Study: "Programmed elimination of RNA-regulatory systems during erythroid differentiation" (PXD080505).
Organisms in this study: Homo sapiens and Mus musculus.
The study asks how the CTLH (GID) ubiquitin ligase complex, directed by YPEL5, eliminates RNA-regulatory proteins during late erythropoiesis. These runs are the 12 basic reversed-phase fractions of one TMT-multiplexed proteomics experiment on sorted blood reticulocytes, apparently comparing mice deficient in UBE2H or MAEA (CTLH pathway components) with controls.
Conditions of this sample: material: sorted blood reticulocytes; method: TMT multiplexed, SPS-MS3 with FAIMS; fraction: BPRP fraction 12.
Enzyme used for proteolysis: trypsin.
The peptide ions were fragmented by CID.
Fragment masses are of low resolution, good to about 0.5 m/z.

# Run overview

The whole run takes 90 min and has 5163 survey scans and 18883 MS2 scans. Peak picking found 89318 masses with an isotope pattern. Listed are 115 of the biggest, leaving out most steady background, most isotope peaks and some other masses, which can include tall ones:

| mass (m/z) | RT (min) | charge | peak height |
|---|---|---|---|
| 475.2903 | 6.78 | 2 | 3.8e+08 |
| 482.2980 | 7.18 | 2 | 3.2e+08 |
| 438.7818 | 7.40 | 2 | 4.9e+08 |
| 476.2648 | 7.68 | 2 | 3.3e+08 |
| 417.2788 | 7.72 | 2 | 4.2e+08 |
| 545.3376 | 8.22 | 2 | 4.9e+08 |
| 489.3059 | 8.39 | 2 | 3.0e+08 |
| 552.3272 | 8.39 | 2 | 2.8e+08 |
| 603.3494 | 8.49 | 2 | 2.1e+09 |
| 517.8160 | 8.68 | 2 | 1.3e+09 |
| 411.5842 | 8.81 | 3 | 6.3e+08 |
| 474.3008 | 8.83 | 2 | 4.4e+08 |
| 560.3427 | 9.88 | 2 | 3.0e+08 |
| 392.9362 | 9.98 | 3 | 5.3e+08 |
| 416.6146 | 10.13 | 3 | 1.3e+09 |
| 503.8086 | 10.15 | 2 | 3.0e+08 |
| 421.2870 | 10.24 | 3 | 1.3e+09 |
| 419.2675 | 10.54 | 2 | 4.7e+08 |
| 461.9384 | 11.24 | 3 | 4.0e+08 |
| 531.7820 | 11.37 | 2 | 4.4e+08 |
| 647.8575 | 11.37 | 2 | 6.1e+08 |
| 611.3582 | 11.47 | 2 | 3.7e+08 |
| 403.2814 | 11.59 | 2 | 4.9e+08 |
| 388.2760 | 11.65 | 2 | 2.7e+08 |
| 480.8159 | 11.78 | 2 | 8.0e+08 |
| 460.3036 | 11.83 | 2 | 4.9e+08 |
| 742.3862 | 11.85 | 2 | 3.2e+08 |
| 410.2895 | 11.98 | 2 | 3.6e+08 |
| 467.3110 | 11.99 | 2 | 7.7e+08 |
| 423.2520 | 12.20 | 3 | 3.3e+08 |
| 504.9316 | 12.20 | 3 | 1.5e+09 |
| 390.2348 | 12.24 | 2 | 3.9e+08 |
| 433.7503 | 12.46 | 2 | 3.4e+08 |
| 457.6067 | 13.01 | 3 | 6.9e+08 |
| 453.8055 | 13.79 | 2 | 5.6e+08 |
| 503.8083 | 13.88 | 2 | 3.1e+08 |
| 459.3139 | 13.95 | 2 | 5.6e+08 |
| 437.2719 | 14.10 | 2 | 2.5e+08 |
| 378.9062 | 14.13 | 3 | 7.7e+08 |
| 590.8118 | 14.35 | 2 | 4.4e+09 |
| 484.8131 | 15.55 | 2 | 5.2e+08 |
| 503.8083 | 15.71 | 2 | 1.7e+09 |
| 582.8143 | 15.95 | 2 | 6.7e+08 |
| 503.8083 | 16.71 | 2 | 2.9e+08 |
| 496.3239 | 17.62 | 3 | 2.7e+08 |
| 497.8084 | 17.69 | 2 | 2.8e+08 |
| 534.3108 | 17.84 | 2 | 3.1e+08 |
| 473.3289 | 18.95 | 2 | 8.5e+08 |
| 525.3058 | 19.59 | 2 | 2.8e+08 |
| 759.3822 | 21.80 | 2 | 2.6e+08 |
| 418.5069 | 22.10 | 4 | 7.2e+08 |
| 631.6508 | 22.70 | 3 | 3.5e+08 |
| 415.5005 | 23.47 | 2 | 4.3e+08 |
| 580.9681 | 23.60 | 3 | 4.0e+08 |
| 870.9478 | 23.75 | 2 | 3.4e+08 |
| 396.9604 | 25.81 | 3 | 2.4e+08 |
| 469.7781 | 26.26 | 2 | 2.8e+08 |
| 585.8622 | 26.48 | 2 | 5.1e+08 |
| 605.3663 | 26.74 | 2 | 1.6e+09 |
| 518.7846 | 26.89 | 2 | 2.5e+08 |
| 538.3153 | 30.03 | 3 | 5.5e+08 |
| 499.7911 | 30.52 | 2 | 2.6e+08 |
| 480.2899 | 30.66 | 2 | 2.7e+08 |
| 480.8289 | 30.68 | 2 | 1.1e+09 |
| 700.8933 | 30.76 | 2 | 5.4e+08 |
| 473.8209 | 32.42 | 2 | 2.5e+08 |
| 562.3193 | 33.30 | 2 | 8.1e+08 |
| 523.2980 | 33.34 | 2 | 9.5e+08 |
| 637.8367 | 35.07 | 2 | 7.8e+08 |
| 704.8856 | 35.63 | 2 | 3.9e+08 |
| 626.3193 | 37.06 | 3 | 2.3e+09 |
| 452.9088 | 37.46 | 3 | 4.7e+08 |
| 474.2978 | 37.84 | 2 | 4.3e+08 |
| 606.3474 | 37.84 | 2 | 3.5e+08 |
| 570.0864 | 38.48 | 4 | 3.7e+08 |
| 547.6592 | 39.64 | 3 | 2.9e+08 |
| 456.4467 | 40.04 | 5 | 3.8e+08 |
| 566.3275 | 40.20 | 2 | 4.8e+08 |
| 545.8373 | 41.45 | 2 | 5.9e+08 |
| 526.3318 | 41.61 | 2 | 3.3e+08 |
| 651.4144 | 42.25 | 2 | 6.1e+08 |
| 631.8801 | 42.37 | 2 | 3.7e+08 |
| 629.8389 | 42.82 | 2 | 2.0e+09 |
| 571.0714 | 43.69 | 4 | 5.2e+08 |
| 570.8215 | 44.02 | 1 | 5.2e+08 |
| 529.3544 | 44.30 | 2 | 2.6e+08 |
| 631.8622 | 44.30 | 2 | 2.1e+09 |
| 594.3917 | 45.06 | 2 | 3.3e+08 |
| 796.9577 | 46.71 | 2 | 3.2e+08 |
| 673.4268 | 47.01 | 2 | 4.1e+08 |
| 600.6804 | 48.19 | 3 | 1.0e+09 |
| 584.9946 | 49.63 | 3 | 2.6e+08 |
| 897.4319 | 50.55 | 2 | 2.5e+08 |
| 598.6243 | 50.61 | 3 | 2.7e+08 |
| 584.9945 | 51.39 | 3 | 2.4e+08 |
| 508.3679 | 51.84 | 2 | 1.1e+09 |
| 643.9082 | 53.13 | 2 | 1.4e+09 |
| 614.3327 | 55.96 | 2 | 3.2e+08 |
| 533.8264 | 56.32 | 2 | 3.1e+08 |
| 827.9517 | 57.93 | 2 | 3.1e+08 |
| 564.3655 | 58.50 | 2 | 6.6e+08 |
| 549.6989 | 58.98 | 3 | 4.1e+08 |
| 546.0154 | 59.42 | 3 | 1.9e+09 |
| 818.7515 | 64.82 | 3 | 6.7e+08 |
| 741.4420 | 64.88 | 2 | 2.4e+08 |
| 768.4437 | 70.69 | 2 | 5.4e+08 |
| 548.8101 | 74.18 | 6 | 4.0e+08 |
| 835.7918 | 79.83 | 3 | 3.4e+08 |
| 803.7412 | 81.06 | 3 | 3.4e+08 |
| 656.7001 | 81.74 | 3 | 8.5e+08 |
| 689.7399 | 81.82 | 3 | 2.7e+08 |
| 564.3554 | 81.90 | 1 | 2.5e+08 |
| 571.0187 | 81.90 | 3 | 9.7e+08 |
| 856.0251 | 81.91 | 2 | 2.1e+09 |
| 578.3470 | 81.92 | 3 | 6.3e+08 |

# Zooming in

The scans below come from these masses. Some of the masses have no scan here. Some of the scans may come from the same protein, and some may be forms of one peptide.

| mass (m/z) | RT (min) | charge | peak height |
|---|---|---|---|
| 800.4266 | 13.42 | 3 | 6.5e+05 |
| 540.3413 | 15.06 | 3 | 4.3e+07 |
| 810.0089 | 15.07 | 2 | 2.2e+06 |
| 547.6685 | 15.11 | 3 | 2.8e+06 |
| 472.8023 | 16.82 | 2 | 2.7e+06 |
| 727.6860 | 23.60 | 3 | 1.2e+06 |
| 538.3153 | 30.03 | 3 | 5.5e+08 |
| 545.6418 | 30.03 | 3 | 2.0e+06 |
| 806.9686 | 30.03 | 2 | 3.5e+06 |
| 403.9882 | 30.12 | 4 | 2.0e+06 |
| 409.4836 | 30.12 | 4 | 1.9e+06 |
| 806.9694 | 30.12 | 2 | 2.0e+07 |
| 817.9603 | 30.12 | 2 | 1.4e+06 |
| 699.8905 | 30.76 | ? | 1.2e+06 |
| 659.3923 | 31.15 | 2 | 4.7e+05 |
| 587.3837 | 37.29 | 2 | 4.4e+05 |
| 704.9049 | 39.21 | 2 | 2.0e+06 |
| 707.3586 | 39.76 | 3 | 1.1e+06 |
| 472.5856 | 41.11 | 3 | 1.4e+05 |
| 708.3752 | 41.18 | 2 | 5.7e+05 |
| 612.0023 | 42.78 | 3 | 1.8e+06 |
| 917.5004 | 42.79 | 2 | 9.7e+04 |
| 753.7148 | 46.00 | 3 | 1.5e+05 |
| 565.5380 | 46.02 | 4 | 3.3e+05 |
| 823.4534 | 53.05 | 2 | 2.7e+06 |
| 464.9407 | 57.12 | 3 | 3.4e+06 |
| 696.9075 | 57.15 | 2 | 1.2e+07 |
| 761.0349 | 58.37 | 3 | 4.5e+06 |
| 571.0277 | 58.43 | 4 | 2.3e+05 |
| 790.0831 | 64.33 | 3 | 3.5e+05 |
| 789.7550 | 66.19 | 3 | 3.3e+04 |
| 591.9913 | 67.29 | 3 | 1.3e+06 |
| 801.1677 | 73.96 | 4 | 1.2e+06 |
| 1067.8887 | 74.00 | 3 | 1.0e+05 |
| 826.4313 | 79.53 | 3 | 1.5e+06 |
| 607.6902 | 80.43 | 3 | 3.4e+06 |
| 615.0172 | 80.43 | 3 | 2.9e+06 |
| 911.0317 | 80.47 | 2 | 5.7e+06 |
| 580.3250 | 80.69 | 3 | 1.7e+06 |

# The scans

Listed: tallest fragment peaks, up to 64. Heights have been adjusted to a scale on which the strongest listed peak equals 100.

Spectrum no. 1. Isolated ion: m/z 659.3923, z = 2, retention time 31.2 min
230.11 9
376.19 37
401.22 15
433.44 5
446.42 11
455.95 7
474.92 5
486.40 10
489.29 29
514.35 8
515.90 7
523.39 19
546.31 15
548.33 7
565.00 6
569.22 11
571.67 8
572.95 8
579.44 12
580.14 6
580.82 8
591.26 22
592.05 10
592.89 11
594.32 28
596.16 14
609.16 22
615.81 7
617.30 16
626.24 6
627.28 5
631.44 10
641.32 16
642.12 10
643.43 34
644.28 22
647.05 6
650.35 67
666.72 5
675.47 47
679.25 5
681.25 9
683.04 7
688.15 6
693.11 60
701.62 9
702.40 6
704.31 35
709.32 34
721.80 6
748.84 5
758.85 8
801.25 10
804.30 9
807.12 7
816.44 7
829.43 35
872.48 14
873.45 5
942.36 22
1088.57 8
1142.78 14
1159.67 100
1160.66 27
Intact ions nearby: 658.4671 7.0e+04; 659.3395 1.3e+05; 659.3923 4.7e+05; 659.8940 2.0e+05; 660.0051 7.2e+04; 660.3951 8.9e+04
Plausible peptides:
1) (+229.16)-GNLEGELK(+229.16), probability 0.95
Protein: Keratin, type II cytoskeletal 2 oral (KRT76, Q01546, Homo sapiens) (or a close relative), a common contaminant
Fragment assignments:
m/z 376.19: y1+
m/z 401.22: b2+
m/z 486.40: a3+
m/z 489.29: y2+
m/z 514.35: b3+
m/z 626.24: b4-NH3+
m/z 643.43: b4+
m/z 650.35: precursor-H2O++
m/z 675.47: y4+
m/z 804.30: y5+
m/z 829.43: b6+
m/z 942.36: b7+

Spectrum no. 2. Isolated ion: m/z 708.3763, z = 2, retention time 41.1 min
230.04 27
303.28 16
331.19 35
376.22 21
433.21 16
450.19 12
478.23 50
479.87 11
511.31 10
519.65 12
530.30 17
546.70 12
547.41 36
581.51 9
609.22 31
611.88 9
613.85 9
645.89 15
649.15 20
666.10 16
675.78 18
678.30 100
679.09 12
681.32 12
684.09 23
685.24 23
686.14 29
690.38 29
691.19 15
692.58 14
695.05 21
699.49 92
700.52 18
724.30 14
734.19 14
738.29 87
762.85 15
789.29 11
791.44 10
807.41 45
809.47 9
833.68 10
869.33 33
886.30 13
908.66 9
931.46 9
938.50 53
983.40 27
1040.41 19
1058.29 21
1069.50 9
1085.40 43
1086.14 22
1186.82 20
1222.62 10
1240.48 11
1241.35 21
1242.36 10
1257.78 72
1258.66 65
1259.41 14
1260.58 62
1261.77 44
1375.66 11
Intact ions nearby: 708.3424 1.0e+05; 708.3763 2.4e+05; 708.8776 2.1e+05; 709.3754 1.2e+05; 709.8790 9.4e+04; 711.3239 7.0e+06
Plausible peptides:
1) (+229.16)-TFMEMNGK(+229.16), probability 0.99
Protein: Serine/threonine-protein phosphatase 2A 56 kDa regulatory subunit beta isoform (Ppp2r5b, Q6PD28)
Fragment assignments:
m/z 303.28: a1+
m/z 331.19: b1+
m/z 376.22: y1+
m/z 433.21: y2+
m/z 450.19: a2+
m/z 478.23: b2+
m/z 530.30: y3-NH3+
m/z 547.41: y3+
m/z 609.22: b3+
m/z 678.30: y4+
m/z 699.49: precursor-H2O++
m/z 738.29: b4+
m/z 807.41: y5+
m/z 869.33: b5+
m/z 938.50: y6+
m/z 983.40: b6+
m/z 1040.41: b7+
m/z 1085.40: y7+

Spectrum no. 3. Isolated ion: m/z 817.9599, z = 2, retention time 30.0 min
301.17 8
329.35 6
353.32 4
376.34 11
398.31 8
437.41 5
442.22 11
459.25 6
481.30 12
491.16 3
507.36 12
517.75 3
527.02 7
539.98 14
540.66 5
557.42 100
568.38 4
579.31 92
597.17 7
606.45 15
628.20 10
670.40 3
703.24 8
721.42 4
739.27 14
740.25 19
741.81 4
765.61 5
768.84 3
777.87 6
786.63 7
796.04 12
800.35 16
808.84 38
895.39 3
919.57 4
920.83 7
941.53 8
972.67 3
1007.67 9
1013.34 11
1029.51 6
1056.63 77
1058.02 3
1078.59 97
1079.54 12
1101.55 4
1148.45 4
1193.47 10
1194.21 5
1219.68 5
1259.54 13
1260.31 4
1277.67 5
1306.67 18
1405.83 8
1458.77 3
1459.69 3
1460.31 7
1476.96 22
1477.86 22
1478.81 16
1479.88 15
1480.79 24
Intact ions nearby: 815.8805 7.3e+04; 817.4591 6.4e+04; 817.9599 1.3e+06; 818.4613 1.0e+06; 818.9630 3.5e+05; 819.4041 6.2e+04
Plausible peptides:
1) (+229.16)-VIDHAIETEK(+229.16) with a sodium ion in place of a proton (+21.982 Da) (unlocalised), probability 0.90
Protein: Spectrin beta chain, erythrocytic (Sptb, P15508)
Fragment assignments:
m/z 301.17: a1+
m/z 329.35: b1+
m/z 376.34: y1+
m/z 442.22: b2+
m/z 539.98: y7++
m/z 557.42: b3+
m/z 628.20: y3+
m/z 739.27: y4-H2O+
m/z 740.25: y4-NH3+
m/z 765.61: b5+
m/z 808.84: precursor-H2O++
m/z 941.53: y6+
m/z 1007.67: b7+
m/z 1078.59: y7+
m/z 1079.54: y7+ 13C
m/z 1193.47: y8+
m/z 1259.54: b9+
m/z 1306.67: y9+

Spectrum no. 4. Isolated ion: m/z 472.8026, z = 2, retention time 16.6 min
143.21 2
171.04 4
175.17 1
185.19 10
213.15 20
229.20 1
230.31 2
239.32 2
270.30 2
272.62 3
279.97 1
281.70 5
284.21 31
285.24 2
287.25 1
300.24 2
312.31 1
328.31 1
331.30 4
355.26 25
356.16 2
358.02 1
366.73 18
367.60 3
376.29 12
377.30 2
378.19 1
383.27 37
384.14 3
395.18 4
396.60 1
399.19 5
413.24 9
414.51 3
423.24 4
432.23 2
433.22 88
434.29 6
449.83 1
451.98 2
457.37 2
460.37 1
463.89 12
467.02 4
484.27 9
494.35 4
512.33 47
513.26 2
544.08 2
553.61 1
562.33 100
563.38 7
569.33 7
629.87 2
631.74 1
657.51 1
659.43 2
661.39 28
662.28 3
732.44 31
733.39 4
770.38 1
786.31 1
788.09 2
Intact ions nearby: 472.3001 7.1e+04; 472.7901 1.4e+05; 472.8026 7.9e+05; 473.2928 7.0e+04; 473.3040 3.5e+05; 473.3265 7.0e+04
Plausible peptides:
1) VLAVEGK(+229.16), probability 0.99
Protein: Spectrin beta chain, erythrocytic (Sptb, P15508)
Fragment assignments:
m/z 185.19: a2+
m/z 213.15: b2+
m/z 284.21: b3+
m/z 331.30: y4++
m/z 355.26: a4+
m/z 366.73: y5++
m/z 376.29: y1+
m/z 377.30: y1+ 13C
m/z 383.27: b4+
m/z 384.14: b4+ 13C
m/z 423.24: y6++
m/z 433.22: y2+
m/z 434.29: y2+ 13C
m/z 463.89: precursor-H2O++
m/z 484.27: a5+
m/z 494.35: b5-H2O+
m/z 512.33: b5+
m/z 513.26: b5+ 13C
m/z 562.33: y3+
m/z 563.38: y3+ 13C
m/z 569.33: b6+
m/z 661.39: y4+
m/z 662.28: y4+ 13C
m/z 732.44: y5+
m/z 733.39: y5+ 13C

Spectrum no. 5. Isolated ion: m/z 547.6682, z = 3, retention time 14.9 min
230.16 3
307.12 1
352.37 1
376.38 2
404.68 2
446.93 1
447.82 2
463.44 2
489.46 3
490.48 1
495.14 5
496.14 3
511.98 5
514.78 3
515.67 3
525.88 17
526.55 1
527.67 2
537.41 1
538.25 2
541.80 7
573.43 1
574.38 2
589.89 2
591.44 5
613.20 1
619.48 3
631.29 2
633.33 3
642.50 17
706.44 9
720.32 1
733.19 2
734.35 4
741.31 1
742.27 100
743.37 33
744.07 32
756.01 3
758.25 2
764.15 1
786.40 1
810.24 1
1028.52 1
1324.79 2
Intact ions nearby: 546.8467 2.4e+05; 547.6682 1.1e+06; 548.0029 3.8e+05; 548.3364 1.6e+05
Plausible peptides: no confident match

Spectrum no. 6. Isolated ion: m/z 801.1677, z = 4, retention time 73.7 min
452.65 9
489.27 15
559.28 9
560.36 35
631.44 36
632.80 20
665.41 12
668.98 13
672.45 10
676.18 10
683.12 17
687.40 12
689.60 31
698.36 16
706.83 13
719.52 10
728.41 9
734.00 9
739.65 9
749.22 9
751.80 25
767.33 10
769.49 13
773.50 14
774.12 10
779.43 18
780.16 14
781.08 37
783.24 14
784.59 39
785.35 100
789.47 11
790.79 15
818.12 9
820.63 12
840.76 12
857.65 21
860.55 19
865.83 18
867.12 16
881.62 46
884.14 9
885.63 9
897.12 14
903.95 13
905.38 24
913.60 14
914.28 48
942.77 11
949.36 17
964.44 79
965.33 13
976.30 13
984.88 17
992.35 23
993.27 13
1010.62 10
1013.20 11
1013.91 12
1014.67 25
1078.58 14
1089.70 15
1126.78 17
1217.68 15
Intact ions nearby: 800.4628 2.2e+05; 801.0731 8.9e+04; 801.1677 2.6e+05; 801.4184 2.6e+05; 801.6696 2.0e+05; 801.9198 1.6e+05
Plausible peptides:
1) (+229.16)-AVASEDM(+15.99)PESLPEAEQLLQQHAAIK(+229.16) + a sodium ion in place of a proton (+21.982 Da) (site open), probability 0.90
Protein: Spectrin beta chain, erythrocytic (Sptb, P15508)
Fragment assignments:
m/z 489.27: y2+
m/z 560.36: y3+
m/z 631.44: y4+
m/z 687.40: b5+
m/z 781.08: y12-H2O++
m/z 914.28: y14++
m/z 949.36: b7+
m/z 976.30: b16++
m/z 1013.91: y16++
m/z 1078.58: y17++
m/z 1089.70: b18++
m/z 1217.68: b20++

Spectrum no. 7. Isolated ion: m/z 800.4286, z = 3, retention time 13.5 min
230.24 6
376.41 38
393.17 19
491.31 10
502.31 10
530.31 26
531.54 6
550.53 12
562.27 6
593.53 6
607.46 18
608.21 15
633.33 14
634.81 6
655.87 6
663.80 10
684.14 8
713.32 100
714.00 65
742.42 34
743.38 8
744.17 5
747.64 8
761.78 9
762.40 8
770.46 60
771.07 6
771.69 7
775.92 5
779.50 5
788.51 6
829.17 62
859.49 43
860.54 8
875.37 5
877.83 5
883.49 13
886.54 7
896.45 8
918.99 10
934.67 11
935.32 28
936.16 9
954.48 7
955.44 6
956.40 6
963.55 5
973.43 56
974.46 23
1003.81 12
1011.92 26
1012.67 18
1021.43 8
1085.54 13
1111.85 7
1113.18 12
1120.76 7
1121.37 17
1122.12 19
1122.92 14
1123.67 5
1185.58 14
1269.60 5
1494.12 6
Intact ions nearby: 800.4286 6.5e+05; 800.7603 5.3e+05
Plausible peptides:
1) (+229.16)-YHPDK(+229.16)NPDNPEAADK(+229.16) at M+1, probability 0.90
Fragment assignments:
m/z 376.41: y1+
m/z 393.17: b1+
m/z 491.31: y2+
m/z 502.31: a2+
m/z 530.31: b2+
m/z 550.53: b5++
m/z 562.27: y3+
m/z 593.53: y9++
m/z 607.46: b6++
m/z 633.33: y4+
m/z 655.87: b7++
m/z 713.32: b8++
m/z 742.42: b4+
m/z 743.38: b4+ 13C
m/z 762.40: y5+
m/z 770.46: b9++
m/z 829.17: y11++
m/z 859.49: y6+
m/z 860.54: y6+ 13C
m/z 883.49: b11++
m/z 886.54: y12++
m/z 918.99: b12++
m/z 935.32: y13++
m/z 954.48: b13++
m/z 973.43: y7+
m/z 974.46: y7+ 13C
m/z 1003.81: y14++
m/z 1011.92: b14++
m/z 1185.58: y9+

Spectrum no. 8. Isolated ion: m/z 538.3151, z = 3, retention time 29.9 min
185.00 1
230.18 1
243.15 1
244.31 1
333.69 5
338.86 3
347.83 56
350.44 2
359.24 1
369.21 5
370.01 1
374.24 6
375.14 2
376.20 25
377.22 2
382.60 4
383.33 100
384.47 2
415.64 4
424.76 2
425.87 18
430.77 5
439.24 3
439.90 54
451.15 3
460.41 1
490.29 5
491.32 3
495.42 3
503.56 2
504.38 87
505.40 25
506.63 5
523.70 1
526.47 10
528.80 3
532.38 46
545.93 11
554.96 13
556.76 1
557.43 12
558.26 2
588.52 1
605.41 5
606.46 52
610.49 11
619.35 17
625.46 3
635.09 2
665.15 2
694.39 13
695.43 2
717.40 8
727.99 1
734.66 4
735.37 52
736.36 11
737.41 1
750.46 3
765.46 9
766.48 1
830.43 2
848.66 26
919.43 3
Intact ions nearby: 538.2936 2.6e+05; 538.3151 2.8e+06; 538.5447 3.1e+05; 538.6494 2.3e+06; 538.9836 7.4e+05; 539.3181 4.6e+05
Against scan 3, this peptide measures about 21.98 Da lighter. The peaks in common include scan 3's b3+, b5+ and y1+. Moved by the same mass, divided by the ion's charge: scan 3's y3+ to 606.46, y6+ to 919.43, y7++ to 528.80.
Plausible peptides:
1) (+229.16)-VIDHAIETEK(+229.16), probability 0.99
Protein: Spectrin beta chain, erythrocytic (Sptb, P15508)
Fragment assignments:
m/z 347.83: b4++
m/z 376.20: y1+
m/z 377.22: y1+ 13C
m/z 383.33: b5++
m/z 439.90: b6++
m/z 504.38: b7++
m/z 528.80: y7++
m/z 532.38: precursor-H2O+++
m/z 545.93: b8-H2O++
m/z 554.96: b8++
m/z 557.43: b3+
m/z 558.26: b3+ 13C
m/z 606.46: y3+
m/z 610.49: b9-H2O++
m/z 619.35: b9++
m/z 694.39: b4+
m/z 695.43: b4+ 13C
m/z 717.40: y4-H2O+
m/z 735.37: y4+
m/z 736.36: y4+ 13C
m/z 765.46: b5+
m/z 766.48: b5+ 13C
m/z 848.66: y5+
m/z 919.43: y6+

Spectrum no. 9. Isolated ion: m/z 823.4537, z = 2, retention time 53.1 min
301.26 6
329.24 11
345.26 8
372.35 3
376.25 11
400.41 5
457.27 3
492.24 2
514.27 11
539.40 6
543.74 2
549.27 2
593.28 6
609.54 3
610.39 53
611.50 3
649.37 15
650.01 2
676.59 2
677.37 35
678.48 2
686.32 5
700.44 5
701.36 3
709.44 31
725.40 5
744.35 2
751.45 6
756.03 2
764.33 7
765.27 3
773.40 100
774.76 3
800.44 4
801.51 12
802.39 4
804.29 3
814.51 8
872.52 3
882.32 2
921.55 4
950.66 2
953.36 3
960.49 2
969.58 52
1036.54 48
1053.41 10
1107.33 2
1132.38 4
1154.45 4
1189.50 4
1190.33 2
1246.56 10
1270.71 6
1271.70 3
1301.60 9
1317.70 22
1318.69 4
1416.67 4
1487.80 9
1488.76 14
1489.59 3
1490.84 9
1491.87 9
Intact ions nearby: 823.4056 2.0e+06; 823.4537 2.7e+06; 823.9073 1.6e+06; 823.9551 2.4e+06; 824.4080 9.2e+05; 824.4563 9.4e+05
Plausible peptides:
1) (+229.16)-VAGGYPFDAYK(+229.16), probability 0.99
Protein: Ubiquitin-like modifier-activating enzyme 6 (Uba6, Q8C7R4)
Fragment assignments:
m/z 301.26: a1+
m/z 329.24: b1+
m/z 372.35: a2+
m/z 376.25: y1+
m/z 400.41: b2+
m/z 457.27: b3+
m/z 514.27: b4+
m/z 539.40: y2+
m/z 593.28: y3-NH3+
m/z 610.39: y3+
m/z 611.50: y3+ 13C
m/z 649.37: a5+
m/z 677.37: b5+
m/z 678.48: b5+ 13C
m/z 725.40: y4+
m/z 814.51: precursor-H2O++
m/z 872.52: y5+
m/z 921.55: b7+
m/z 969.58: y6+
m/z 1036.54: b8+
m/z 1189.50: y8+
m/z 1190.33: y8+ 13C
m/z 1246.56: y9+
m/z 1270.71: b10+
m/z 1271.70: b10+ 13C
m/z 1317.70: y10+
m/z 1318.69: y10+ 13C

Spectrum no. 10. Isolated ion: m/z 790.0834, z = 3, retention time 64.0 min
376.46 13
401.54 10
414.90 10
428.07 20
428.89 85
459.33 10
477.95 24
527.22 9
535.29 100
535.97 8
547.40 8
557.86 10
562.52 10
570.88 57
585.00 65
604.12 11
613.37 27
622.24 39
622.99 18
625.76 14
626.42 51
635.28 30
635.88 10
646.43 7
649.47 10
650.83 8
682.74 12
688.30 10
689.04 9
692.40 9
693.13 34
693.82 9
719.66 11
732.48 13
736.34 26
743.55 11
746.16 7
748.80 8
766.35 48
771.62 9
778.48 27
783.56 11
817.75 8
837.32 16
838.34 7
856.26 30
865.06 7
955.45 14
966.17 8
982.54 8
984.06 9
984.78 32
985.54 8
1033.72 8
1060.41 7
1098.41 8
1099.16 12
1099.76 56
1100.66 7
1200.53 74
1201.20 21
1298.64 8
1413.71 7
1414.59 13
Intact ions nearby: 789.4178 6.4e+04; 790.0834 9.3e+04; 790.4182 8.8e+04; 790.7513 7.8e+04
Plausible peptides:
1) (+229.16)-TAGYPHVNVTN(+0.98)FTSSWK(+229.16), probability 0.90
Protein: Spectrin beta chain, erythrocytic (Sptb, P15508)
Fragment assignments:
m/z 428.89: b6++
m/z 459.33: b3+
m/z 535.29: b8++
m/z 562.52: y2+
m/z 585.00: b9++
m/z 604.12: b4-H2O+
m/z 622.24: b4+
m/z 626.42: b10-H2O++
m/z 635.28: b10++
m/z 649.47: y3+
m/z 693.13: b11++
m/z 736.34: y4+
m/z 766.35: b12++
m/z 837.32: y5+
m/z 856.26: b6+
m/z 865.06: y13-H2O++
m/z 955.45: b7+ or y14++
m/z 984.06: y15++
m/z 984.78: y6+
m/z 1099.76: y7+
m/z 1100.66: y7+ 13C
m/z 1200.53: y8+
m/z 1413.71: y10+

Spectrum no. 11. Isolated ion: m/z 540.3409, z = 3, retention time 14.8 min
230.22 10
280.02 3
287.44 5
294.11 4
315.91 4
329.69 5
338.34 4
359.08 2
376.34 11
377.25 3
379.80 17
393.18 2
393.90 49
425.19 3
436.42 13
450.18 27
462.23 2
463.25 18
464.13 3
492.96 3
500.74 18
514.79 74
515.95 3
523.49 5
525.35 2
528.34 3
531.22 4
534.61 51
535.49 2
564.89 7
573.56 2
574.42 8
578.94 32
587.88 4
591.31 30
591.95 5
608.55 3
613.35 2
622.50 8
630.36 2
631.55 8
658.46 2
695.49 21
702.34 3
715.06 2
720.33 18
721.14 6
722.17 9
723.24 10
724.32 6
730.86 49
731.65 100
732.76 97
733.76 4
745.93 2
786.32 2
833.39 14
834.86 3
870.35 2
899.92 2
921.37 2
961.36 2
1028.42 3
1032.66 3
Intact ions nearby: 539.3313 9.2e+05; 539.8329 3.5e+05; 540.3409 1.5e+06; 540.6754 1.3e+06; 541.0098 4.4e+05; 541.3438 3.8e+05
Plausible peptides:
1) (+229.16)-K(+229.16)AQLEQSK(+229.16), probability 0.99
Protein: Spectrin beta chain, erythrocytic (Sptb, P15508)
Fragment assignments:
m/z 329.69: b2++
m/z 376.34: y1+
m/z 377.25: y1+ 13C
m/z 393.90: b3++
m/z 450.18: b4++
m/z 463.25: y2+
m/z 464.13: y2+ 13C
m/z 514.79: b5++
m/z 534.61: precursor-H2O+++
m/z 578.94: b6++
m/z 591.31: y3+
m/z 613.35: b7-H2O++
m/z 622.50: b7++
m/z 658.46: b2+
m/z 702.34: y4-H2O+
m/z 720.33: y4+
m/z 721.14: y4+ 13C
m/z 833.39: y5+
m/z 1032.66: y7+

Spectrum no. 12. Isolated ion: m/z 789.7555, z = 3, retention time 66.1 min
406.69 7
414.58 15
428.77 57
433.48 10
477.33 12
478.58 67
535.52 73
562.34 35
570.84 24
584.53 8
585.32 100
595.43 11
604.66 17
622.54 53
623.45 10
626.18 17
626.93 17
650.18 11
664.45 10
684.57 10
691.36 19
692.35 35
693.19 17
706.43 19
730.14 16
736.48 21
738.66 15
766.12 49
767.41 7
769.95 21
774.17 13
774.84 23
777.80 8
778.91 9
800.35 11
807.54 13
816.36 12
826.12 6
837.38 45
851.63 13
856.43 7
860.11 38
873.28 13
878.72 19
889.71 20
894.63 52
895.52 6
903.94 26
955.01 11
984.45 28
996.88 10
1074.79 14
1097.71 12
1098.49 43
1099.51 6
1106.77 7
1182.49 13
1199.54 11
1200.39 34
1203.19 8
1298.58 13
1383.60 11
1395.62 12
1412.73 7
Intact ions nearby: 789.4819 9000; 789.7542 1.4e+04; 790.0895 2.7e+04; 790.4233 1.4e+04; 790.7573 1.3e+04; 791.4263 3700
Compared with scan 10, the neutral mass is about 0.98 Da lighter. Recurring here: scan 10's b6++, b8++, b9++, b12++, y2+, y4+, y5+ and y6+.
Plausible peptides:
1) (+229.16)-TAGYPHVNVTNFTSSWK(+229.16), probability 0.99
Protein: Spectrin beta chain, erythrocytic (Sptb, P15508)
Fragment assignments:
m/z 428.77: b6++
m/z 478.58: b7++
m/z 535.52: b8++
m/z 562.34: y2+
m/z 585.32: b9++
m/z 691.36: a5+
m/z 692.35: b11++
m/z 736.48: y4+
m/z 766.12: b12++
m/z 807.54: b13-H2O++
m/z 837.38: y5+
m/z 856.43: b6+
m/z 860.11: b14++
m/z 873.28: y13++
m/z 894.63: b15-H2O++
m/z 903.94: b15++
m/z 955.01: y14++
m/z 984.45: y6+
m/z 996.88: b16++
m/z 1098.49: y7+
m/z 1099.51: y7+ 13C
m/z 1199.54: y8+
m/z 1298.58: y9+
m/z 1383.60: b11+
m/z 1395.62: y10-NH3+
m/z 1412.73: y10+

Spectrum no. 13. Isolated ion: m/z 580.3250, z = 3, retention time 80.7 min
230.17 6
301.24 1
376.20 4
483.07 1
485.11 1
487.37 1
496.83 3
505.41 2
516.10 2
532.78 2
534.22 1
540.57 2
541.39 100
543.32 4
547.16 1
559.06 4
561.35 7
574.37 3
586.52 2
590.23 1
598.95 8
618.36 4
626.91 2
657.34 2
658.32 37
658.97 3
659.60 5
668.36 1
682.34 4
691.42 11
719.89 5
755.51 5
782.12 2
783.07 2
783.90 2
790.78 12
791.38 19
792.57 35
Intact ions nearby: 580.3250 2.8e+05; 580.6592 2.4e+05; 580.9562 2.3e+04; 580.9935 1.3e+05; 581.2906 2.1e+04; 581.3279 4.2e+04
Plausible peptides:
1) (+229.16)-ALEDLAQELEK(+229.16) and a sodium ion in place of a proton (+21.982 Da), position not fixed by the fragments, probability 0.90
Protein: Spectrin beta chain, erythrocytic (Sptb, P15508)
Fragment assignments:
m/z 376.20: y1+
m/z 541.39: y7++
m/z 543.32: b3+
m/z 561.35: b8++
m/z 574.37: precursor-H2O+++
m/z 598.95: y8++
m/z 618.36: y3+
m/z 658.32: b4+
m/z 682.34: b10++
m/z 719.89: y10++

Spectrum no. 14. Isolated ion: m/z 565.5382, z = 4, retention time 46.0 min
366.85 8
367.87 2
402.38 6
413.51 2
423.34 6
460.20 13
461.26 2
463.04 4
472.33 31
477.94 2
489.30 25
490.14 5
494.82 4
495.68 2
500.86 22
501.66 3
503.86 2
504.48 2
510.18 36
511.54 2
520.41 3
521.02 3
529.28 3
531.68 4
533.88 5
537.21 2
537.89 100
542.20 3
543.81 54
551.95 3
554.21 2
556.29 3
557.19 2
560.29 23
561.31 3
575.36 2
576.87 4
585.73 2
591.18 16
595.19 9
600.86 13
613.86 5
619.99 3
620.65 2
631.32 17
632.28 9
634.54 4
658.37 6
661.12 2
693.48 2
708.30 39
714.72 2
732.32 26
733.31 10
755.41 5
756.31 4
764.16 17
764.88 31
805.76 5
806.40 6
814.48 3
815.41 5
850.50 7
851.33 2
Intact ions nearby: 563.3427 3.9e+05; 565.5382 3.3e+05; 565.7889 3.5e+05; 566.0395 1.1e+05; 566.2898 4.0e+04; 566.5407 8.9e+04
Plausible peptides:
1) (+229.16)-DDDRNGHIDFITAASNLR, probability 0.99
Protein: Ubiquitin-like modifier-activating enzyme 6 (Uba6, Q8C7R4)
Fragment assignments:
m/z 366.85: y7++
m/z 460.20: b2+
m/z 461.26: b2+ 13C
m/z 472.33: y13+++ or b10+++
m/z 489.30: y4+
m/z 490.14: y4+ 13C
m/z 510.18: b11+++ or y14+++
m/z 543.81: b12+++
m/z 560.29: y5+
m/z 561.31: y5+ 13C
m/z 591.18: b14+++
m/z 600.86: y16+++
m/z 631.32: y6+
m/z 632.28: y6+ 13C
m/z 708.30: b10++ or y13++
m/z 732.32: y7+
m/z 733.31: y7+ 13C

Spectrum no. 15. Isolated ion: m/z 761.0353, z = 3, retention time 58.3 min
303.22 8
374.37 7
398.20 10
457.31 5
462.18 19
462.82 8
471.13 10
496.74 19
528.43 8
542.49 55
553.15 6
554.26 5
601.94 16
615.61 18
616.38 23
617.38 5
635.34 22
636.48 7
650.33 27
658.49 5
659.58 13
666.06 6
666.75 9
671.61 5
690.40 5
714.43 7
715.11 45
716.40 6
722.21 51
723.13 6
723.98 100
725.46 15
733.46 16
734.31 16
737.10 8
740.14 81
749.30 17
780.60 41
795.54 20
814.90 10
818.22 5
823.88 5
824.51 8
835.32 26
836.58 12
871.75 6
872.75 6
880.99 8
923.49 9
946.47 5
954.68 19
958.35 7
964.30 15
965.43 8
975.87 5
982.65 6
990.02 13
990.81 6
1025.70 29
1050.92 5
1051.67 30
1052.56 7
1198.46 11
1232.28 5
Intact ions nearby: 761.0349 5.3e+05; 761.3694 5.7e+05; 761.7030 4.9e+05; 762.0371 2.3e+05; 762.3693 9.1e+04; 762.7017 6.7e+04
Plausible peptides:
1) (+229.16)-VSHLEQC(+57.02)FSELSNM(+15.99)AAGR, probability 0.99
Protein: Spectrin beta chain, erythrocytic (Sptb, P15508)
Fragment assignments:
m/z 303.22: y3+
m/z 374.37: y4+
m/z 398.20: b2-H2O+ or b5++
m/z 462.18: b6++
m/z 542.49: b7++
m/z 553.15: b3+
m/z 635.34: y6+
m/z 636.48: y6+ 13C
m/z 650.33: b9-H2O++
m/z 659.58: b9++
m/z 715.11: b10-H2O++
m/z 722.21: y7+
m/z 723.13: y7+ 13C
m/z 723.98: b10++
m/z 780.60: b11++
m/z 795.54: b5+
m/z 814.90: b12-H2O++
m/z 823.88: b12++
m/z 835.32: y8+
m/z 880.99: b13++
m/z 923.49: b6+
m/z 954.68: b14++
m/z 964.30: y9+
m/z 965.43: y9+ 13C
m/z 990.02: b15++
m/z 1025.70: b16++
m/z 1051.67: y10+
m/z 1052.56: y10+ 13C
m/z 1198.46: y11+

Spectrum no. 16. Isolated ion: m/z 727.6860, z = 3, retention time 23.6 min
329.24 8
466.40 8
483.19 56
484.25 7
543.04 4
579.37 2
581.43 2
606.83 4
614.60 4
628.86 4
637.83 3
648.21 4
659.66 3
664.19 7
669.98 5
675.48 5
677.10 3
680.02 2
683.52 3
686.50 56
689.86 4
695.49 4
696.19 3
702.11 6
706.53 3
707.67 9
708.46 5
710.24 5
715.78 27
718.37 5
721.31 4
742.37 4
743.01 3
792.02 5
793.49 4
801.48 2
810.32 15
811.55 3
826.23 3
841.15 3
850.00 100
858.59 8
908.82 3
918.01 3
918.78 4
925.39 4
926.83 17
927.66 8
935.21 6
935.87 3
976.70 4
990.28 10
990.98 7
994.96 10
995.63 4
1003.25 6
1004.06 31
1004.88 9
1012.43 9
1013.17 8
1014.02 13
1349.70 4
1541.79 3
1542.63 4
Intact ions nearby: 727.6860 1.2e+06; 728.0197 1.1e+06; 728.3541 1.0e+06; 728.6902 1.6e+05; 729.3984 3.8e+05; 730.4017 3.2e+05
Plausible peptides: no peptide assigned

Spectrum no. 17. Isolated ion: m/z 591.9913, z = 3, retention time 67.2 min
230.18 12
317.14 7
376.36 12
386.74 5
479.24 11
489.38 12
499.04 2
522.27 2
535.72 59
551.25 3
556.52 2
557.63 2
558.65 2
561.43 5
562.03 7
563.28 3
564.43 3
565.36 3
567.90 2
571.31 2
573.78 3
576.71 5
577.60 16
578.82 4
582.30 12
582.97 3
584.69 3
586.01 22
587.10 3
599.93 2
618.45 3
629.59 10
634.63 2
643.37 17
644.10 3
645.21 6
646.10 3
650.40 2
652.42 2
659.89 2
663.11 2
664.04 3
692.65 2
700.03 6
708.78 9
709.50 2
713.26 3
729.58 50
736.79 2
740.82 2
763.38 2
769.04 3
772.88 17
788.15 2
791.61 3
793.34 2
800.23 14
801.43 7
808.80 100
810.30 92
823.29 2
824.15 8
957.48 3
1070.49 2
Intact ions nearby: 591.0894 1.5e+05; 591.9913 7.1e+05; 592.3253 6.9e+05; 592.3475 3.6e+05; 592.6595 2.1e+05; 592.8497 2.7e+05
Plausible peptides: not identified

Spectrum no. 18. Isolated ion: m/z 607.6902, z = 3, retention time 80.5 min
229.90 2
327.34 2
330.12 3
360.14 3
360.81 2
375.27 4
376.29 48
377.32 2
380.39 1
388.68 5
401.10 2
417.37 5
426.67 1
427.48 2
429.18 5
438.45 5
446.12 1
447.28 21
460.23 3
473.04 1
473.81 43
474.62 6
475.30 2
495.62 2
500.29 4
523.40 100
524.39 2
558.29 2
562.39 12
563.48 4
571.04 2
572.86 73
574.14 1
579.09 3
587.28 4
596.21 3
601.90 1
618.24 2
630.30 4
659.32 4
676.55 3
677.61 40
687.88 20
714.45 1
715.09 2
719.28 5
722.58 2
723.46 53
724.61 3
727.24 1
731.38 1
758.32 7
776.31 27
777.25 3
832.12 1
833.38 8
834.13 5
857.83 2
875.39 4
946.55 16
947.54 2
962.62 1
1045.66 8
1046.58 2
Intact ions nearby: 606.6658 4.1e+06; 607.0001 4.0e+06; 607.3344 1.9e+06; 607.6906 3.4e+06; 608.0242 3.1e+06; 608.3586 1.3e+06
Plausible peptides:
1) (+229.16)-TQFLNIVVDDAK(+229.16), probability 0.99
Protein: Interferon gamma inducible protein 47 (Ifi47, Q99M59)
Fragment assignments:
m/z 376.29: y1+
m/z 377.32: y1+ 13C
m/z 388.68: y5++
m/z 438.45: y6++
m/z 447.28: y2+
m/z 473.81: b6++
m/z 523.40: b7++
m/z 562.39: y3+
m/z 563.48: y3+ 13C
m/z 572.86: b8++
m/z 630.30: b9++
m/z 659.32: y4-H2O+
m/z 677.61: y4+
m/z 687.88: b10++
m/z 719.28: b4+
m/z 723.46: b11++
m/z 758.32: y5-H2O+
m/z 776.31: y5+
m/z 777.25: y5+ 13C
m/z 833.38: b5+
m/z 875.39: y6+
m/z 946.55: b6+
m/z 947.54: b6+ 13C
m/z 1045.66: b7+
m/z 1046.58: b7+ 13C

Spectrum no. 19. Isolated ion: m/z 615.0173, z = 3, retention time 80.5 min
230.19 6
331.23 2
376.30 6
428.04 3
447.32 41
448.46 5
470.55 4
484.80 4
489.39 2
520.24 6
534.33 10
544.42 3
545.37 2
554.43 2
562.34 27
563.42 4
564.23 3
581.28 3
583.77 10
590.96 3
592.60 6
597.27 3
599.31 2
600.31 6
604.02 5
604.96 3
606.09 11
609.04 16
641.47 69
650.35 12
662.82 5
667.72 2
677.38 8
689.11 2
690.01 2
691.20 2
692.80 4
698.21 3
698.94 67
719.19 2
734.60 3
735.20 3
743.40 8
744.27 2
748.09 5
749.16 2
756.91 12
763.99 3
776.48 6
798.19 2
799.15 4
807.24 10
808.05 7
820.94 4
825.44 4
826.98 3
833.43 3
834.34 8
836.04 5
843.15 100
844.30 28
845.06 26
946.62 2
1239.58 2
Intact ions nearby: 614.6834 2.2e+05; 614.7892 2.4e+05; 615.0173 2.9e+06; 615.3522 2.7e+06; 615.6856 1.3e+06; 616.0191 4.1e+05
Compared with scan 18, this peptide measures about 21.98 Da heavier. The peaks in common include that scan's b5+, b6+, y1+, y2+ and y3+. Shifted by that mass, divided by the ion's charge: that scan's b9++ to 641.47, b10++ to 698.94.
Plausible peptides:
1) (+229.16)-TQFLNIVVDDAK(+229.16) and a sodium ion in place of a proton (+21.982 Da), position not fixed by the fragments, probability 0.90
Protein: Interferon gamma inducible protein 47 (Ifi47, Q99M59)
Fragment assignments:
m/z 331.23: b1+
m/z 376.30: y1+
m/z 447.32: y2+
m/z 448.46: y2+ 13C
m/z 544.42: y3-H2O+
m/z 562.34: y3+
m/z 563.42: y3+ 13C
m/z 609.04: precursor-H2O+++
m/z 641.47: b9++
m/z 692.80: y10++
m/z 698.94: b10++
m/z 756.91: y11++
m/z 833.43: b5+
m/z 946.62: b6+

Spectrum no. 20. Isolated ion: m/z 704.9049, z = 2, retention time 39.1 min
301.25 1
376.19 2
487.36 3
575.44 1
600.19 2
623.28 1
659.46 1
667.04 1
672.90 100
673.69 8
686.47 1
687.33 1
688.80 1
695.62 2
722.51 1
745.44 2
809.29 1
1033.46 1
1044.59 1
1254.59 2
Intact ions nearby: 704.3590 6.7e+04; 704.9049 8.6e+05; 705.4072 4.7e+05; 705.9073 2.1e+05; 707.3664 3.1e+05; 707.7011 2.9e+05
Plausible peptides:
1) (+229.16)-AWLSM(+15.99)AQK(+229.16), probability 0.90
Protein: Spectrin beta chain, erythrocytic (Sptb, P15508)
Fragment assignments:
m/z 376.19: y1+
m/z 600.19: b3+
m/z 687.33: b4+
m/z 1033.46: b7+

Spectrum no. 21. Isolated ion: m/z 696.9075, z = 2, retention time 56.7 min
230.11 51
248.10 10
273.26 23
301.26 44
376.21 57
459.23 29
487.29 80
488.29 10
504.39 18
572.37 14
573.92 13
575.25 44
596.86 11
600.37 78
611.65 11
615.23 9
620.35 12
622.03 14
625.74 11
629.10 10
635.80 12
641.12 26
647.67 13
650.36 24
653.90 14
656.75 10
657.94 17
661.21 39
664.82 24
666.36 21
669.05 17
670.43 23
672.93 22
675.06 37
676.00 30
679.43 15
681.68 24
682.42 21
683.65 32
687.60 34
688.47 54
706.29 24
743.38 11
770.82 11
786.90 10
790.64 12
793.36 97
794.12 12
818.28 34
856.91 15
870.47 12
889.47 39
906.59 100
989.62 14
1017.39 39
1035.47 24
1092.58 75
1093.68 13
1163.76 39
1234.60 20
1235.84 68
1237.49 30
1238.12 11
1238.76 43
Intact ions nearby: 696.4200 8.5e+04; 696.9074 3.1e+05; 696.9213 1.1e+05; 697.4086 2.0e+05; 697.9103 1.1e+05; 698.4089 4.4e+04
Relative to scan 20, the neutral mass is about 15.99 Da lighter. Shared peaks include scan 20's b3+ and y1+. Moved by the same mass: that scan's b7+ to 1017.39.
Plausible peptides:
1) (+229.16)-AWLSMAQK(+229.16), probability 0.99
Protein: Spectrin beta chain, erythrocytic (Sptb, P15508)
Fragment assignments:
m/z 273.26: a1+
m/z 301.26: b1+
m/z 376.21: y1+
m/z 459.23: a2+
m/z 487.29: b2+
m/z 488.29: b2+ 13C
m/z 504.39: y2+
m/z 572.37: a3+
m/z 575.25: y3+
m/z 600.37: b3+
m/z 706.29: y4+
m/z 793.36: y5+
m/z 818.28: b5+
m/z 889.47: b6+
m/z 906.59: y6+
m/z 1017.39: b7+
m/z 1092.58: y7+
m/z 1093.68: y7+ 13C

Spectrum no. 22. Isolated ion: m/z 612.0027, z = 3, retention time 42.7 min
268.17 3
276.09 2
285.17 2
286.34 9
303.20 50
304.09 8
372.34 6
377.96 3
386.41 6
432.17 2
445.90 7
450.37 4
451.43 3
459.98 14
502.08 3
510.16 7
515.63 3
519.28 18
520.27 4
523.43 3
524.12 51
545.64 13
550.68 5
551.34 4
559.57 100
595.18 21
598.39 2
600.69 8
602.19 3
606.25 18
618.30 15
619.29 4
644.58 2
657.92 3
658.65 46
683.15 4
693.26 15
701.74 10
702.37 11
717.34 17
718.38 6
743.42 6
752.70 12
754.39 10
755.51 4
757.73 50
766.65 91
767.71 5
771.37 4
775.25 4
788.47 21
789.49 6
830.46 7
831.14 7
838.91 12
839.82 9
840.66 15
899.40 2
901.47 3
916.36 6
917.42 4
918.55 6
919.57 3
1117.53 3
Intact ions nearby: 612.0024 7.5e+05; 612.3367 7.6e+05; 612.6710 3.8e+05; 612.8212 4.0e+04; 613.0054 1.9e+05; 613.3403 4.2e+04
Plausible peptides:
1) (+229.16)-RWQAFQAVVSEQR, probability 0.99
Protein: Spectrin beta chain, erythrocytic (Sptb, P15508)
Fragment assignments:
m/z 285.17: y2-H2O+
m/z 303.20: y2+
m/z 432.17: y3+
m/z 459.98: b5++
m/z 519.28: y4+
m/z 520.27: y4+ 13C
m/z 524.12: b6++
m/z 559.57: b7++
m/z 606.25: precursor-H2O+++
m/z 618.30: y5+
m/z 619.29: y5+ 13C
m/z 658.65: b9++
m/z 702.37: b10++
m/z 717.34: y6+
m/z 718.38: y6+ 13C
m/z 754.39: b4-NH3+
m/z 755.51: b4-NH3+ 13C
m/z 757.73: b11-H2O++
m/z 766.65: b11++
m/z 788.47: y7+
m/z 789.49: y7+ 13C
m/z 830.46: b12++
m/z 901.47: b5-NH3+
m/z 918.55: b5+
m/z 919.57: b5+ 13C

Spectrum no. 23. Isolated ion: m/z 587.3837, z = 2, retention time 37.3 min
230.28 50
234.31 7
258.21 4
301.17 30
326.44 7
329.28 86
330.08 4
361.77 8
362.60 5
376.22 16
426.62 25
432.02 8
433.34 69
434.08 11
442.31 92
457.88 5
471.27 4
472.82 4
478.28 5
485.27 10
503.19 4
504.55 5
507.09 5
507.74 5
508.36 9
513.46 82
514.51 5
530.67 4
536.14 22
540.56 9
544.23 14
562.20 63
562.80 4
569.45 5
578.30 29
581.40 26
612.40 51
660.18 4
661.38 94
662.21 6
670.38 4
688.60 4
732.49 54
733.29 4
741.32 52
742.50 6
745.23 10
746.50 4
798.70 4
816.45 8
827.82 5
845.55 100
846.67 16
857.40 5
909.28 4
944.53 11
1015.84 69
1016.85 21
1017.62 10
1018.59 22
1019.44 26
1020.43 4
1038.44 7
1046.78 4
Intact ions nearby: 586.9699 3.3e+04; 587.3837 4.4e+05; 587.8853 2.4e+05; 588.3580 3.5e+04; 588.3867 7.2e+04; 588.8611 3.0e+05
Compared with scan 4, the neutral mass is about 229.16 Da heavier. The peaks in common include scan 4's y1+, y2+, y3+, y4+ and y5+. Shifted by that mass: that scan's b2+ to 442.31, b3+ to 513.46, b4+ to 612.40, b5+ to 741.32.
Plausible peptides:
1) (+229.16)-VLAVEGK(+229.16), probability 0.99
Protein: Spectrin beta chain, erythrocytic (Sptb, P15508)
Fragment assignments:
m/z 301.17: a1+
m/z 329.28: b1+
m/z 376.22: y1+
m/z 433.34: y2+
m/z 442.31: b2+
m/z 485.27: a3+
m/z 513.46: b3+
m/z 514.51: b3+ 13C
m/z 544.23: y3-H2O+
m/z 562.20: y3+
m/z 578.30: precursor-H2O++
m/z 612.40: b4+
m/z 661.38: y4+
m/z 662.21: y4+ 13C
m/z 732.49: y5+
m/z 733.29: y5+ 13C
m/z 741.32: b5+
m/z 742.50: b5+ 13C
m/z 845.55: y6+
m/z 846.67: y6+ 13C

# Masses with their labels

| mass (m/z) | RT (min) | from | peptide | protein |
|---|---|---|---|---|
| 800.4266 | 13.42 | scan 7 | (+229.16)-YHPDK(+229.16)NPDNPEAADK(+229.16) at M+1 | - |
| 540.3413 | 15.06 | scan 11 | (+229.16)-K(+229.16)AQLEQSK(+229.16) | Sptb |
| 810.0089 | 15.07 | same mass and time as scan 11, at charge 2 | (+229.16)-K(+229.16)AQLEQSK(+229.16) | Sptb |
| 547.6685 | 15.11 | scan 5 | unknown | - |
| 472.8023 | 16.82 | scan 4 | VLAVEGK(+229.16) | Sptb |
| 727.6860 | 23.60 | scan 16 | unknown | - |
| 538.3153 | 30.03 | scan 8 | (+229.16)-VIDHAIETEK(+229.16) | Sptb |
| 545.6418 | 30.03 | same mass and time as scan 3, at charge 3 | (+229.16)-VIDHAIETEK(+229.16) with a sodium ion in place of a proton (+21.982 Da) (unlocalised) | Sptb |
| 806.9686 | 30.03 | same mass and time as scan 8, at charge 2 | (+229.16)-VIDHAIETEK(+229.16) | Sptb |
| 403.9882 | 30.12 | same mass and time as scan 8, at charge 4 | (+229.16)-VIDHAIETEK(+229.16) | Sptb |
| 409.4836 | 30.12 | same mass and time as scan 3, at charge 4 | (+229.16)-VIDHAIETEK(+229.16) + a sodium ion in place of a proton (+21.982 Da) (site open) | Sptb |
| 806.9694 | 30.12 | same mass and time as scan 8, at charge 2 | (+229.16)-VIDHAIETEK(+229.16) | Sptb |
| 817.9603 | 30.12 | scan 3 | (+229.16)-VIDHAIETEK(+229.16) and a sodium ion in place of a proton (+21.982 Da), position not fixed by the fragments | Sptb |
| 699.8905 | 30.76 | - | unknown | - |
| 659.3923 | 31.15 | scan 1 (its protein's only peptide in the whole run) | (+229.16)-GNLEGELK(+229.16) | KRT76 of Homo sapiens (or a close relative), a contaminant (rests on one peptide) |
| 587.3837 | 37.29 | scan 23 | (+229.16)-VLAVEGK(+229.16) | Sptb |
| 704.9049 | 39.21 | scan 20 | (+229.16)-AWLSM(+15.99)AQK(+229.16) | Sptb |
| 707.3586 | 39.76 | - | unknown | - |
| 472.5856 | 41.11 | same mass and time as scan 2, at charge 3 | (+229.16)-TFMEMNGK(+229.16) | Ppp2r5b |
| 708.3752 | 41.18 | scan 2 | (+229.16)-TFMEMNGK(+229.16) | Ppp2r5b |
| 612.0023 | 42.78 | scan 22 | (+229.16)-RWQAFQAVVSEQR | Sptb |
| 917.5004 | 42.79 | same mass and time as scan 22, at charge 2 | (+229.16)-RWQAFQAVVSEQR | Sptb |
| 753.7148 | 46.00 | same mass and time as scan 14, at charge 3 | (+229.16)-DDDRNGHIDFITAASNLR | Uba6 |
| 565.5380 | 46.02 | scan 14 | (+229.16)-DDDRNGHIDFITAASNLR | Uba6 |
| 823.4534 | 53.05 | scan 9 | (+229.16)-VAGGYPFDAYK(+229.16) | Uba6 |
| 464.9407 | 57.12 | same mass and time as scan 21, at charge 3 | (+229.16)-AWLSMAQK(+229.16) | Sptb |
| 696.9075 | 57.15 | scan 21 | (+229.16)-AWLSMAQK(+229.16) | Sptb |
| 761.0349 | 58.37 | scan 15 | (+229.16)-VSHLEQC(+57.02)FSELSNM(+15.99)AAGR | Sptb |
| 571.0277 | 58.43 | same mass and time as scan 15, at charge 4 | (+229.16)-VSHLEQC(+57.02)FSELSNM(+15.99)AAGR | Sptb |
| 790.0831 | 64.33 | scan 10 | (+229.16)-TAGYPHVNVTN(+0.98)FTSSWK(+229.16) | Sptb |
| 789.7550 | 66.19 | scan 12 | (+229.16)-TAGYPHVNVTNFTSSWK(+229.16) | Sptb |
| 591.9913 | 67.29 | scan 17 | unknown | - |
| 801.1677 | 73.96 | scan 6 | (+229.16)-AVASEDM(+15.99)PESLPEAEQLLQQHAAIK(+229.16) plus a sodium ion in place of a proton (+21.982 Da), site not determined | Sptb |
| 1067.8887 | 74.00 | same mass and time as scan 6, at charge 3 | (+229.16)-AVASEDM(+15.99)PESLPEAEQLLQQHAAIK(+229.16) with a sodium ion in place of a proton (+21.982 Da) (unlocalised) | Sptb |
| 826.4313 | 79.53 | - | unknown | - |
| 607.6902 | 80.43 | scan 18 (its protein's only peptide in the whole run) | (+229.16)-TQFLNIVVDDAK(+229.16) | Ifi47 (rests on one peptide) |
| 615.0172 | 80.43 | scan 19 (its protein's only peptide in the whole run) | (+229.16)-TQFLNIVVDDAK(+229.16), carrying a sodium ion in place of a proton (+21.982 Da) at an undetermined site | Ifi47 (rests on one peptide) |
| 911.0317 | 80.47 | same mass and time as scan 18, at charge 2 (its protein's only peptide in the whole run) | (+229.16)-TQFLNIVVDDAK(+229.16) | Ifi47 (rests on one peptide) |
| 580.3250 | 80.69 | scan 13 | (+229.16)-ALEDLAQELEK(+229.16) + a sodium ion in place of a proton (+21.982 Da) (site open) | Sptb |

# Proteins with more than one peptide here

- Scans 3, 4, 6, 8, 10, 11, 12, 13, 15, 20, 21, 22 and 23: 9 peptides of Spectrin beta chain, erythrocytic (Sptb, P15508). These scans cover residues 187-203, 282-288, 293-302, 472-482, 604-629, 927-939 and 1067-1099 of its 2128 residues.
- Scans 9 and 14: 2 peptides of Ubiquitin-like modifier-activating enzyme 6 (Uba6, Q8C7R4). These scans cover residues 852-869 and 912-922 of its 1053 residues.